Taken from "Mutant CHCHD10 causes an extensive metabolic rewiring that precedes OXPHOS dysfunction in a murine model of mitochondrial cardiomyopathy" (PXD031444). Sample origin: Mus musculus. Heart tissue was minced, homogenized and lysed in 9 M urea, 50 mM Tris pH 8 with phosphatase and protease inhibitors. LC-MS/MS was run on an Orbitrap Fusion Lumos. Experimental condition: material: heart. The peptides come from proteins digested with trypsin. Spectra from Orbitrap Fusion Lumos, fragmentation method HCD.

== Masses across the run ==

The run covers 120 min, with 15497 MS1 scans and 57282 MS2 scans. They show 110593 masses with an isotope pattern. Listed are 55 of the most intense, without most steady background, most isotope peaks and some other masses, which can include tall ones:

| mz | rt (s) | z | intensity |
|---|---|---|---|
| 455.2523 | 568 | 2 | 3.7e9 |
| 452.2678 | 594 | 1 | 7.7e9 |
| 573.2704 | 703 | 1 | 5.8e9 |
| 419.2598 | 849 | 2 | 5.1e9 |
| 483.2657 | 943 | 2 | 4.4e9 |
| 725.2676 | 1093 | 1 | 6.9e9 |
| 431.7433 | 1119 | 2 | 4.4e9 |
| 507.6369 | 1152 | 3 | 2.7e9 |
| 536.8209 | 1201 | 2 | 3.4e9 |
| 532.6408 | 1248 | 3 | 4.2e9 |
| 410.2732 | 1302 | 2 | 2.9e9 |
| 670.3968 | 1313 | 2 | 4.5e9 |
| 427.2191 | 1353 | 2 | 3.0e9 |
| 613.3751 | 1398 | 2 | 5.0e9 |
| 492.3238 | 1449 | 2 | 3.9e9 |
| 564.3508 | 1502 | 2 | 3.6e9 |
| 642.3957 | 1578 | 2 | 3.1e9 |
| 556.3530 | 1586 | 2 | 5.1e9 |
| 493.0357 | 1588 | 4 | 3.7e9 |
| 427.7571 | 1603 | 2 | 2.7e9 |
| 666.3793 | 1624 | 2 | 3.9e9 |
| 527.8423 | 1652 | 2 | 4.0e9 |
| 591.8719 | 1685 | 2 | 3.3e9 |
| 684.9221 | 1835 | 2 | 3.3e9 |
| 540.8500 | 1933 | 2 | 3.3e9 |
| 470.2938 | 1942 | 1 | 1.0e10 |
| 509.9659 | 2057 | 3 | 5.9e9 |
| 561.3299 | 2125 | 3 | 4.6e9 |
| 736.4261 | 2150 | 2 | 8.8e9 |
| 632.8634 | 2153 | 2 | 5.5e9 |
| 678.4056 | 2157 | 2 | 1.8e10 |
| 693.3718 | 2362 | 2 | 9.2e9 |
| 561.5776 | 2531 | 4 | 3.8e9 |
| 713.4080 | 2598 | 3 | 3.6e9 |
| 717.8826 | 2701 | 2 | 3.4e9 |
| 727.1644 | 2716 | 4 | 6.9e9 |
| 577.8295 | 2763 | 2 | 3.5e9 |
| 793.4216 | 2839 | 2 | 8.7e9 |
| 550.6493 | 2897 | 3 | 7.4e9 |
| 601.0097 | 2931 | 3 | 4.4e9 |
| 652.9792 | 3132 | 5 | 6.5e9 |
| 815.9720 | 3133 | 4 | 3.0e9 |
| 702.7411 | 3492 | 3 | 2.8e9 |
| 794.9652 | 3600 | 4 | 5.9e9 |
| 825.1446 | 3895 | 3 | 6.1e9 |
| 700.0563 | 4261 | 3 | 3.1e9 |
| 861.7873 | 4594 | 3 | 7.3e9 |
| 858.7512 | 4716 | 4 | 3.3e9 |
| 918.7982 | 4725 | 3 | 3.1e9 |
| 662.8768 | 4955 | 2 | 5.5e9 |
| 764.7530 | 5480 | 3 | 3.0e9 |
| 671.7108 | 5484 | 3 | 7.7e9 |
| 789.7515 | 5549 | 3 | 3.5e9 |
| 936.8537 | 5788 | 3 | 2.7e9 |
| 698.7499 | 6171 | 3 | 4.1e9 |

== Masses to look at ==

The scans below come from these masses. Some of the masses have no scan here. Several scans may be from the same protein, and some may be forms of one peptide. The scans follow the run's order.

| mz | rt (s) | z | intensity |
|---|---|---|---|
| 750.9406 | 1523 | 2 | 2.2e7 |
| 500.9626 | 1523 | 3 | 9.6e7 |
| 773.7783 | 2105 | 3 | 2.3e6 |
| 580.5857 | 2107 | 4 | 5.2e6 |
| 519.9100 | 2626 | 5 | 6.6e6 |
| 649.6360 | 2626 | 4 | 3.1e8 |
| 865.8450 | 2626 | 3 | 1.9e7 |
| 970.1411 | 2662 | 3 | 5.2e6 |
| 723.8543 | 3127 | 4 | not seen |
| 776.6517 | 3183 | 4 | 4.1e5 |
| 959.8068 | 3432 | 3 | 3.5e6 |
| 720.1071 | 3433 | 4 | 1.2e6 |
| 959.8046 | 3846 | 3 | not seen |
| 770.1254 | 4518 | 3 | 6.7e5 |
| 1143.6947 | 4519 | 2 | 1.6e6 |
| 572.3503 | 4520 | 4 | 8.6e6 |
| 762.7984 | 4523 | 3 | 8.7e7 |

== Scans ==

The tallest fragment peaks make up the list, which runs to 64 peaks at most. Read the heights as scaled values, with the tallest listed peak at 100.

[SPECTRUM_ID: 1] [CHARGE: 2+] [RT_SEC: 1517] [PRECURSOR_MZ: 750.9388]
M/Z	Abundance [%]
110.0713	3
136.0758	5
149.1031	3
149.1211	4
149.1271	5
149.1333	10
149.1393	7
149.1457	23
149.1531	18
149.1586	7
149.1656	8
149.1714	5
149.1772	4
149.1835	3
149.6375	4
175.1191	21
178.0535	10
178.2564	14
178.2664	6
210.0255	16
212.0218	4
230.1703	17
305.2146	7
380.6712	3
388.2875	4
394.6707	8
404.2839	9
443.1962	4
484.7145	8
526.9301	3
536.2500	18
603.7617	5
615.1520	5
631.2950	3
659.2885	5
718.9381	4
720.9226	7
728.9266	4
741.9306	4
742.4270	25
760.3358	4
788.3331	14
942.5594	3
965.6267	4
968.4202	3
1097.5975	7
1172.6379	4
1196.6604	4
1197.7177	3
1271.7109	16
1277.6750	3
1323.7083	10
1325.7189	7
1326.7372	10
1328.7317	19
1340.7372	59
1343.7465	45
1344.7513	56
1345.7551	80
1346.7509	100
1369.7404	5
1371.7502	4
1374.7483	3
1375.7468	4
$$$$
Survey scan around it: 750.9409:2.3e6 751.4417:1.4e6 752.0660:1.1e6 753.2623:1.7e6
Peak assignments: y1 175.12, y4 536.25, y6 1097.60, b1 404.28, b3 965.63, b5 1197.72, precursor-H2O²⁺ 741.93, precursor-NH3²⁺ 742.43, cleaved tag 305.21
Candidates, best first:
- [+304.2071]-VK[+304.2071]EMTER: 0.90

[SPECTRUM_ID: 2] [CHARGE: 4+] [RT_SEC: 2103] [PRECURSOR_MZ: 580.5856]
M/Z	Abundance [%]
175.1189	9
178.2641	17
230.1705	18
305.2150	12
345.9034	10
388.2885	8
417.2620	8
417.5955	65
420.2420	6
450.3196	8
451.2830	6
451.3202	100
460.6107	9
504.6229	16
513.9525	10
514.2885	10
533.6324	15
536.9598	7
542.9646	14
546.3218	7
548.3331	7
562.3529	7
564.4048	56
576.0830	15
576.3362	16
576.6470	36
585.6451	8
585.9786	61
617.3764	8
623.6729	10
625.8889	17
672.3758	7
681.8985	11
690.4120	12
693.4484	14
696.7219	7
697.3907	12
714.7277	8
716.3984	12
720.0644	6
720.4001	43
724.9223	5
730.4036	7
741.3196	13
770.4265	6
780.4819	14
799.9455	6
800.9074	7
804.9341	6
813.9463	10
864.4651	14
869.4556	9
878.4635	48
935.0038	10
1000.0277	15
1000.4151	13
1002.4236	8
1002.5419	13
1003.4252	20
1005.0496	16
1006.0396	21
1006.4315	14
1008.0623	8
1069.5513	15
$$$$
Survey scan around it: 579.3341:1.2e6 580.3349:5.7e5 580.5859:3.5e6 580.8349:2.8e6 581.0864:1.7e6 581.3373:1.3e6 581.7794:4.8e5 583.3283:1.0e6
Peak assignments: y1 451.32, y2 564.40, y3 693.45, y4 780.48, y6 1069.55, b5²⁺ 625.89, b5³⁺ 417.60, b6²⁺ 690.41, b6³⁺ 460.61, b7²⁺ 770.43, b7³⁺ 513.95, b8²⁺ 813.95, b8³⁺ 542.96, b9²⁺ 878.46, b9³⁺ 585.98, b10²⁺ 935.00, b10³⁺ 623.67, b5-NH3²⁺ 617.38, b6-NH3²⁺ 681.90, b8-H2O²⁺ 804.93, b9-H2O²⁺ 869.46, precursor-H2O⁴⁺ 576.08, cleaved tag 305.22, b7³⁺ isotope 514.29, precursor-H2O⁴⁺ isotope 576.34
Candidates, best first:
- [+304.2071]-RK[+304.2071]LEDEC[+57.0215]SELK[+304.2071]: 0.99

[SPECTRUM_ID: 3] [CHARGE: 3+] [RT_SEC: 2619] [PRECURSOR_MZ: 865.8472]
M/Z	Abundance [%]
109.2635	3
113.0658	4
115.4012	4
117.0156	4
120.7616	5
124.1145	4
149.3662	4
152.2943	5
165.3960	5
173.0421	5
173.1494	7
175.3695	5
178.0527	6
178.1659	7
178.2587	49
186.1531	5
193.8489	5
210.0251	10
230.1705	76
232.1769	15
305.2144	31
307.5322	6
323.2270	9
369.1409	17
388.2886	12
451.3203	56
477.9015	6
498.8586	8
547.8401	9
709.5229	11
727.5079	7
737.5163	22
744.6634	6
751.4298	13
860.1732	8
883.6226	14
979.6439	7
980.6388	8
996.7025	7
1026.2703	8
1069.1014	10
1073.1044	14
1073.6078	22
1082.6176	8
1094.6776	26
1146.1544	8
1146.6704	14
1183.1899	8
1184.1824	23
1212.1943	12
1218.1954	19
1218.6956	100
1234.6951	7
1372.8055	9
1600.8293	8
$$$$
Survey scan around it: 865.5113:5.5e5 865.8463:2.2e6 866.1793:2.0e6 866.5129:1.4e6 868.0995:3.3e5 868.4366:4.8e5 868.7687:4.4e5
Peak assignments: y1 451.32, y2 883.62, y3 996.70, y3²⁺ 498.86, y6 1372.81, y7²⁺ 751.43, b1 737.52, b3 979.64, b4 1094.68, b4²⁺ 547.84, b10²⁺ 1073.10, a1 709.52, precursor-NH3³⁺ 860.17, cleaved tag 305.21, b3 isotope 980.64, b10²⁺ isotope 1073.61
Candidates, best first:
- [+304.2071]-K[+304.2071]LEDEC[+57.0215]SELK[+304.2071]K[+304.2071]: 0.99

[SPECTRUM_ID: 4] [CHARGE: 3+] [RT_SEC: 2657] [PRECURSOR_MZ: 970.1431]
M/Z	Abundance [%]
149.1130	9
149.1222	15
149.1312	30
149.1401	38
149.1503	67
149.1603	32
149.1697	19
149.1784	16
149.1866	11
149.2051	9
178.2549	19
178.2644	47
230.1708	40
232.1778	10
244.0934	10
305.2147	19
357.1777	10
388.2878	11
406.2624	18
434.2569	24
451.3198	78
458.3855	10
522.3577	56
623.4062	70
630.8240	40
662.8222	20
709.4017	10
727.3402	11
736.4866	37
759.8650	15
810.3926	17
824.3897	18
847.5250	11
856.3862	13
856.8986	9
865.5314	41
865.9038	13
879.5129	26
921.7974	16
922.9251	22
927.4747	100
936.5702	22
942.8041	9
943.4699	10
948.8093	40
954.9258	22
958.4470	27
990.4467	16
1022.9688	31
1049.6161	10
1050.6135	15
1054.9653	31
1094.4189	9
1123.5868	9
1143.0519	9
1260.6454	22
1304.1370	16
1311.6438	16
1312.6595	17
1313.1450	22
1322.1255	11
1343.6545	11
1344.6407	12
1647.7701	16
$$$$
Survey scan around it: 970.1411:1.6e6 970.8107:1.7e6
Peak assignments: y1 451.32, y2 522.36, y3 623.41, y4 736.49, y5 865.53, y6 936.57, y7 1050.61, b1 434.26, b8²⁺ 662.82, b9²⁺ 727.34, b11²⁺ 856.39, y5-H2O 847.53, b8-CH4SO 1260.65, b11-CH4SO 1647.77, a1 406.26, precursor-CH4SO³⁺ 948.81, cleaved tag 305.21
Candidates, best first:
- [+304.2071]-EM[+15.9949]TERLEDEEEM[+15.9949]NAELTAK[+304.2071]: 0.99

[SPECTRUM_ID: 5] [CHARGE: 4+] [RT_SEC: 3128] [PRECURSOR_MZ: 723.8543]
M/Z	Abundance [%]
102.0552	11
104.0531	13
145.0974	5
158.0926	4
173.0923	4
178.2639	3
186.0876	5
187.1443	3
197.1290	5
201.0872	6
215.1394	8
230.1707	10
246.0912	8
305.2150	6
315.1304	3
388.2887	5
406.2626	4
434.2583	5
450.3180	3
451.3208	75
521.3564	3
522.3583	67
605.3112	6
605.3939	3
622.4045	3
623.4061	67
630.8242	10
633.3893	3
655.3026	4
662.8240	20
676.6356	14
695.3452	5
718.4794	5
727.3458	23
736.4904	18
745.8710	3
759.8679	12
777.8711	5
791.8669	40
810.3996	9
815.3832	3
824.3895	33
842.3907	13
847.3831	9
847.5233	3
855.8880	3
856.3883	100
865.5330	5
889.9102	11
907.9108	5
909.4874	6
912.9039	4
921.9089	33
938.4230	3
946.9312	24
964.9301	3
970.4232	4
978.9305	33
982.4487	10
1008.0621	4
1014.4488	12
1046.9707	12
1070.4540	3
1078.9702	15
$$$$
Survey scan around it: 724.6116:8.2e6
Relative to scan 4, this peptide measures about 16.02 Da lighter. Shared peaks include scan 4's b8²⁺, b9²⁺, b11²⁺, y1, y2, y3, y4 and y5.
Peak assignments: y1 451.32, y2 522.36, y3 623.41, y4 736.49, y5 865.53, b1 434.26, b7²⁺ 605.31, b8²⁺ 662.82, b9²⁺ 727.35, b10²⁺ 791.87, b11²⁺ 856.39, b12²⁺ 921.91, b13²⁺ 978.93, b14²⁺ 1014.45, b15²⁺ 1078.97, y3-H2O 605.39, y4-H2O 718.48, y5-H2O 847.52, b11-H2O²⁺ 847.38, b12-H2O²⁺ 912.90, b13-NH3²⁺ 970.42, b15-NH3²⁺ 1070.45, a1 406.26, internal TA-CO 145.10, internal NA-CO 158.09, internal TA 173.09, internal NA 186.09, internal LT-CO 187.14, internal LT-H2O 197.13, internal AE 201.09, internal LT 215.14, internal MN 246.09, internal NAE 315.13, E immonium 102.06, M immonium 104.05, cleaved tag 305.22
Candidates, best first:
- [+304.2071]-EM[+15.9949]TERLEDEEEMNAELTAK[+304.2071]: 0.90

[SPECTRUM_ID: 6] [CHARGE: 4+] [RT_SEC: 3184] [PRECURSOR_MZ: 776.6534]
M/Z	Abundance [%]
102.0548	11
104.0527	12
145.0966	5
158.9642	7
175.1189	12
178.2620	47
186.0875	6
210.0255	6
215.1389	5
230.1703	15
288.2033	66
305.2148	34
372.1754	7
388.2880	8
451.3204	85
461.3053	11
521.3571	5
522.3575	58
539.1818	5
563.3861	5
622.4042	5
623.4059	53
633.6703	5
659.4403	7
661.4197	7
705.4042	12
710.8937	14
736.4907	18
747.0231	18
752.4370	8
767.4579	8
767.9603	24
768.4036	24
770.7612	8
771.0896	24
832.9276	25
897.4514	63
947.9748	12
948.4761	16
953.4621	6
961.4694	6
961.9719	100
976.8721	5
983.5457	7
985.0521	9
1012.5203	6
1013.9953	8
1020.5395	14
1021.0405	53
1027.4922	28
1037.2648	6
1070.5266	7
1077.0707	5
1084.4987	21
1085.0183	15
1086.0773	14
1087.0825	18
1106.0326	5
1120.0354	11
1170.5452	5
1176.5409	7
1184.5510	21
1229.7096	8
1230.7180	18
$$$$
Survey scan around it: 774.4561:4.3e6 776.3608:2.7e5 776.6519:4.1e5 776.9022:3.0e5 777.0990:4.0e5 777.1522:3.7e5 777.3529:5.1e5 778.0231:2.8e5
Against scan 4, the neutral mass is about 195.18 Da heavier. The peaks in common include that scan's y1, y2, y3 and y4.
Peak assignments: y1 451.32, y2 522.36, y3 623.41, y4 736.49, y16²⁺ 1106.03, b3 661.42, b9²⁺ 710.89, b10²⁺ 768.40, b11²⁺ 832.93, b12²⁺ 897.45, b13²⁺ 961.97, b14²⁺ 1027.49, b16²⁺ 1120.04, b16³⁺ 747.02, b17²⁺ 1184.55, b13-NH3²⁺ 953.46, internal NA 186.09, internal LT 215.14, E immonium 102.05, M immonium 104.05, cleaved tag 305.21
Candidates, best first:
- VK[+304.2071]EMTERLEDEEEMNAELTAK[+304.2071]: 0.99

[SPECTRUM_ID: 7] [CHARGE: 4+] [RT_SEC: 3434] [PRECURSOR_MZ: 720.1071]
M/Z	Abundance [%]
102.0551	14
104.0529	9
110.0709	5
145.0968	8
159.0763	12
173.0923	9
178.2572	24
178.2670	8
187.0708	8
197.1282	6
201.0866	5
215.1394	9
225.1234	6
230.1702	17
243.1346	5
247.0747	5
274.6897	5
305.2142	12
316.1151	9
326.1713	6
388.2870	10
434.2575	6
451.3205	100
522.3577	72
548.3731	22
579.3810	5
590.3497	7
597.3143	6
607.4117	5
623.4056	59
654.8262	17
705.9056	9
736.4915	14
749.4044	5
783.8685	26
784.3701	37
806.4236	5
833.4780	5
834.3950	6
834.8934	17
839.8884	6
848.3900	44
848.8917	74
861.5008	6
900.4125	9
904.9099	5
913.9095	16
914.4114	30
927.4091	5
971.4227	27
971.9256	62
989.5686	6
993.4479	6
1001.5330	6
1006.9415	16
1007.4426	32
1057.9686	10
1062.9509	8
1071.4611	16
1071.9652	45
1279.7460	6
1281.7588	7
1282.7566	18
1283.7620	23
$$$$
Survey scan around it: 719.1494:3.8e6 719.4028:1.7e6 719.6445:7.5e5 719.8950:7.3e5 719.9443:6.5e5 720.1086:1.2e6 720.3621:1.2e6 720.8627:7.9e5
Compared with scan 5, the neutral mass is about 14.99 Da lighter. The peaks in common include scan 5's b1, y1, y2, y3 and y4. Shifted by that mass, divided by the ion's charge: that scan's b13²⁺ to 971.42, b14²⁺ to 1006.94, b15²⁺ to 1071.46.
Peak assignments: y1 451.32, y2 522.36, y3 623.41, y4 736.49, b1 434.26, b7²⁺ 597.31, b8²⁺ 654.83, b10²⁺ 783.87, b11²⁺ 848.39, b12²⁺ 913.91, b13²⁺ 971.42, b14²⁺ 1006.94, b15²⁺ 1071.46, b12-H2O²⁺ 904.91, b15-NH3²⁺ 1062.95, internal TA-CO 145.10, internal N[+0.9840]A-CO 159.08, internal TA 173.09, internal N[+0.9840]A 187.07, internal LT-H2O 197.13, internal AE 201.09, internal LT 215.14, internal LE-H2O 225.12, internal LE 243.13, internal MN[+0.9840] 247.07, internal N[+0.9840]AE 316.12, E immonium 102.06, M immonium 104.05, cleaved tag 305.21, b10²⁺ isotope 784.37, b11²⁺ isotope 848.89, b12²⁺ isotope 914.41, b13²⁺ isotope 971.93, b14²⁺ isotope 1007.44
Candidates, best first:
- [+304.2071]-EMTERLEDEEEMN[+0.9840]AELTAK[+304.2071]: 0.98

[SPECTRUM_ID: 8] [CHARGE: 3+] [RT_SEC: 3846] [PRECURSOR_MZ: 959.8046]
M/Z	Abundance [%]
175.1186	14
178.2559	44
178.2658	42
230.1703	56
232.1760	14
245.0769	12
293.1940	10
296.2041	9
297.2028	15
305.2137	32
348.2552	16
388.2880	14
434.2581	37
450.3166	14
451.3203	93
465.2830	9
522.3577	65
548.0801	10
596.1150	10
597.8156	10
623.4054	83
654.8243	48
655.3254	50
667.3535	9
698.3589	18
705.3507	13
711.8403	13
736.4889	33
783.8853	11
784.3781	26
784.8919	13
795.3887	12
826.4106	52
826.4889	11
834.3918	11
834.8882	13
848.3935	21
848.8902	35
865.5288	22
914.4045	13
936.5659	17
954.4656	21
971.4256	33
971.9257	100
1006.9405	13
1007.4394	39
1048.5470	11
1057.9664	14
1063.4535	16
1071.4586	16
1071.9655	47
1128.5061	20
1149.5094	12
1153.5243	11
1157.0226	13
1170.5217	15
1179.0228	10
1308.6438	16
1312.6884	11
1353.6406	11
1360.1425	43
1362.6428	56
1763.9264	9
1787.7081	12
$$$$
Same neutral mass as scan 7, in a different charge state, but 7 min later. Recurring here: that scan's b11²⁺, b13²⁺, b14²⁺, b15²⁺, y1, y2, y3 and y4.
Peak assignments: y1 451.32, y2 522.36, y3 623.41, y4 736.49, y5 865.53, y6 936.57, b1 434.26, b4 795.39, b8 1308.64, b8²⁺ 654.82, b11²⁺ 848.39, b13²⁺ 971.43, b14²⁺ 1006.94, b15²⁺ 1071.46, y12-NH3²⁺ 834.39, cleaved tag 305.21, b8²⁺ isotope 655.33, y12-NH3²⁺ isotope 834.89, b11²⁺ isotope 848.89
Candidates, best first:
- [+304.2071]-EMTERLEDEEEMN[+0.9840]AELTAK[+304.2071]: 0.85
- another sequence or form: 0.15

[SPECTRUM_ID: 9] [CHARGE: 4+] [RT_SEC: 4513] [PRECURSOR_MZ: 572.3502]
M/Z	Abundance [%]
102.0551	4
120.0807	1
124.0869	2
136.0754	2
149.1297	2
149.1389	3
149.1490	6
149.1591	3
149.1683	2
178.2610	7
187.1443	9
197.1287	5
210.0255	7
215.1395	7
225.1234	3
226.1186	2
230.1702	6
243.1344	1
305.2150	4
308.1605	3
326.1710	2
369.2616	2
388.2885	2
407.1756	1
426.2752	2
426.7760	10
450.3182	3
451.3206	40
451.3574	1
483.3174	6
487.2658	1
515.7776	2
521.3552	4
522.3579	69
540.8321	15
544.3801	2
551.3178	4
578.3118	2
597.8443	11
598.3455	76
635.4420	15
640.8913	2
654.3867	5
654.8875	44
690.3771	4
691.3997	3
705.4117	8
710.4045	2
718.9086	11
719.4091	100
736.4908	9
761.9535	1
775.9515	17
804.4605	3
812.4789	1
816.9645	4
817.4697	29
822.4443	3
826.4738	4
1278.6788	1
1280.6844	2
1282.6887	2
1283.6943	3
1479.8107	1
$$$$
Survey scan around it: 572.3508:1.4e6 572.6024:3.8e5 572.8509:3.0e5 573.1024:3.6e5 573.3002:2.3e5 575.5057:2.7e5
Peak assignments: y1 451.32, y2 522.36, y3 635.44, y4 736.49, b1²⁺ 369.26, b2²⁺ 426.78, b3²⁺ 483.32, b4²⁺ 540.83, b5²⁺ 598.35, b6²⁺ 654.89, b7²⁺ 719.41, b8²⁺ 775.95, b9²⁺ 826.47, b7-H2O²⁺ 710.40, b9-H2O²⁺ 817.47, internal LT-CO 187.14, internal LT-H2O 197.13, internal LT 215.14, internal LE-H2O 225.12, internal LE 243.13, E immonium 102.06, cleaved tag 305.22
Candidates, best first:
- [+304.2071]-K[+304.2071]DIDDLELTLAK[+304.2071]: 0.99

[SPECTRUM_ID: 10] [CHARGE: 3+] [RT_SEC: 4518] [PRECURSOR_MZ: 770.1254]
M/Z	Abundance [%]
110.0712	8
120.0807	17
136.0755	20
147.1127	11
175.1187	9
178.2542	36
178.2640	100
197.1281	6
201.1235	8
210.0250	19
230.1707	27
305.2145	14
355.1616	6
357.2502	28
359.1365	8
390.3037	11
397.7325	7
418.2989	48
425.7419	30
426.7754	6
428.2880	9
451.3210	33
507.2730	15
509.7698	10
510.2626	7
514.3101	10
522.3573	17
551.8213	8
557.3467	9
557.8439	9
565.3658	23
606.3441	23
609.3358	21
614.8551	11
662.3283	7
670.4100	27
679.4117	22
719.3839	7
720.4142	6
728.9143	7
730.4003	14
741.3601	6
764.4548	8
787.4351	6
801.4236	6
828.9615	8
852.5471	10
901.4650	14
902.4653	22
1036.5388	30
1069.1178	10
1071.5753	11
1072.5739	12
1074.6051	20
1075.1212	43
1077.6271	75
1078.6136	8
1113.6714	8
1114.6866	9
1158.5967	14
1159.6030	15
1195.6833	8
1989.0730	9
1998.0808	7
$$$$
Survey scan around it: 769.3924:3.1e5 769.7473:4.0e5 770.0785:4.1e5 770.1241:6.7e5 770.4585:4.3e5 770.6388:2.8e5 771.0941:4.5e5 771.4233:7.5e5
Relative to scan 9, the neutral mass is about 21.98 Da heavier. The peaks in common include scan 9's b2²⁺, y1 and y2. Shifted by that mass, divided by the ion's charge: that scan's b7²⁺ to 730.40.
Peak assignments: y1 451.32, y2 522.36, y7²⁺ 557.35, y8²⁺ 614.86, y10²⁺ 728.91, b2 852.55, b2²⁺ 426.78, b5 1195.68, b7²⁺ 730.40, y8-NH3²⁺ 606.34, precursor-NH3³⁺ 764.45, cleaved tag 305.21, y7²⁺ isotope 557.84
Candidates, best first:
- [+304.2071]-K[+304.2071]DIDDLELTLAK[+304.2071], carrying a sodium ion in place of a proton (+21.982 Da) at an undetermined site: 0.90

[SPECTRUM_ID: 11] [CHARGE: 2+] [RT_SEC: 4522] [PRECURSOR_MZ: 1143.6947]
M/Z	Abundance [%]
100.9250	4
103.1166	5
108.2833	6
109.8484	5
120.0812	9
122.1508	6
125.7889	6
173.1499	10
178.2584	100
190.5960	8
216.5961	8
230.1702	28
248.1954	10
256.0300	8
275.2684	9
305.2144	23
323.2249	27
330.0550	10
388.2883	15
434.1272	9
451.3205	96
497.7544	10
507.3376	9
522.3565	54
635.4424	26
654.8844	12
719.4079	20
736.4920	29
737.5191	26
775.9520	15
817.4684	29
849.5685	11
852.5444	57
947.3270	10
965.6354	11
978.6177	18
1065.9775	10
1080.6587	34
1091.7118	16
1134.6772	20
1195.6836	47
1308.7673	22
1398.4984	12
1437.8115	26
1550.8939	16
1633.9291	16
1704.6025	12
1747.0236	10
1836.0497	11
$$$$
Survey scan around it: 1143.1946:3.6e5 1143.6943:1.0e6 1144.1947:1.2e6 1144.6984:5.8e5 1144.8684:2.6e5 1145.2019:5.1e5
The same neutral mass as scan 9, at another charge and at about the same time. Recurring here: scan 9's b6²⁺, b7²⁺, b8²⁺, y1, y2, y3 and y4.
Peak assignments: y1 451.32, y2 522.36, y3 635.44, y4 736.49, y5 849.57, y6 978.62, y7 1091.71, b1 737.52, b2 852.54, b3 965.64, b4 1080.66, b5 1195.68, b6 1308.77, b6²⁺ 654.88, b7 1437.81, b7²⁺ 719.41, b8 1550.89, b8²⁺ 775.95, b11 1836.05, b9-H2O 1633.93, b9-H2O²⁺ 817.47, b10-H2O 1747.02, precursor-H2O²⁺ 1134.68, cleaved tag 305.21
Candidates, best first:
- [+304.2071]-K[+304.2071]DIDDLELTLAK[+304.2071]: 0.99

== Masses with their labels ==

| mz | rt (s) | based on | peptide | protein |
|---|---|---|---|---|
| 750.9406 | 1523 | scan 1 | [+304.2071]-VK[+304.2071]EMTER | Myh6 (or a close relative) |
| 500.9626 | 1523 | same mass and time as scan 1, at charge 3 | [+304.2071]-VK[+304.2071]EMTER | Myh6 (or a close relative) |
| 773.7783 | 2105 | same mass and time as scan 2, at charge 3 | [+304.2071]-RK[+304.2071]LEDEC[+57.0215]SELK[+304.2071] | Myh6 (or a close relative) |
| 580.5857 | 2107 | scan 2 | [+304.2071]-RK[+304.2071]LEDEC[+57.0215]SELK[+304.2071] | Myh6 (or a close relative) |
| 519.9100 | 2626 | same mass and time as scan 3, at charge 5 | [+304.2071]-K[+304.2071]LEDEC[+57.0215]SELK[+304.2071]K[+304.2071] | Myh6 (or a close relative) |
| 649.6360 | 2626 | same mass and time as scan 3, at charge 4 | [+304.2071]-K[+304.2071]LEDEC[+57.0215]SELK[+304.2071]K[+304.2071] | Myh6 (or a close relative) |
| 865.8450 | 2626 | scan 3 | [+304.2071]-K[+304.2071]LEDEC[+57.0215]SELK[+304.2071]K[+304.2071] | Myh6 (or a close relative) |
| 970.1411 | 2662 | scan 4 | [+304.2071]-EM[+15.9949]TERLEDEEEM[+15.9949]NAELTAK[+304.2071] | Myh6 (or a close relative) |
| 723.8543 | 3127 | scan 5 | [+304.2071]-EM[+15.9949]TERLEDEEEMNAELTAK[+304.2071] | Myh6 (or a close relative) |
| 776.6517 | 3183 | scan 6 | VK[+304.2071]EMTERLEDEEEMNAELTAK[+304.2071] | Myh6 (or a close relative) |
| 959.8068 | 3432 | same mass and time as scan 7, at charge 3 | [+304.2071]-EMTERLEDEEEMN[+0.9840]AELTAK[+304.2071] | Myh6 (or a close relative) |
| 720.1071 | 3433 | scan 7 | [+304.2071]-EMTERLEDEEEMN[+0.9840]AELTAK[+304.2071] | Myh6 (or a close relative) |
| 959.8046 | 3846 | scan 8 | [+304.2071]-EMTERLEDEEEMN[+0.9840]AELTAK[+304.2071] | Myh6 (or a close relative) |
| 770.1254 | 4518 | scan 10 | [+304.2071]-K[+304.2071]DIDDLELTLAK[+304.2071], carrying a sodium ion in place of a proton (+21.982 Da) at an undetermined site | Myh6 (or a close relative) |
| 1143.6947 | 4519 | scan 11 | [+304.2071]-K[+304.2071]DIDDLELTLAK[+304.2071] | Myh6 (or a close relative) |
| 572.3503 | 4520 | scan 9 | [+304.2071]-K[+304.2071]DIDDLELTLAK[+304.2071] | Myh6 (or a close relative) |
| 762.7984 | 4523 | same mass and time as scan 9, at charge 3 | [+304.2071]-K[+304.2071]DIDDLELTLAK[+304.2071] | Myh6 (or a close relative) |

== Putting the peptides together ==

- Scans 1, 2, 3, 4, 5, 6, 7, 8, 9, 10 and 11: 6 peptides of Myosin-6 (Myh6, Q02566). These scans cover residues 921-941 and 943-965 of its 1938 residues. Each could also come from a close relative.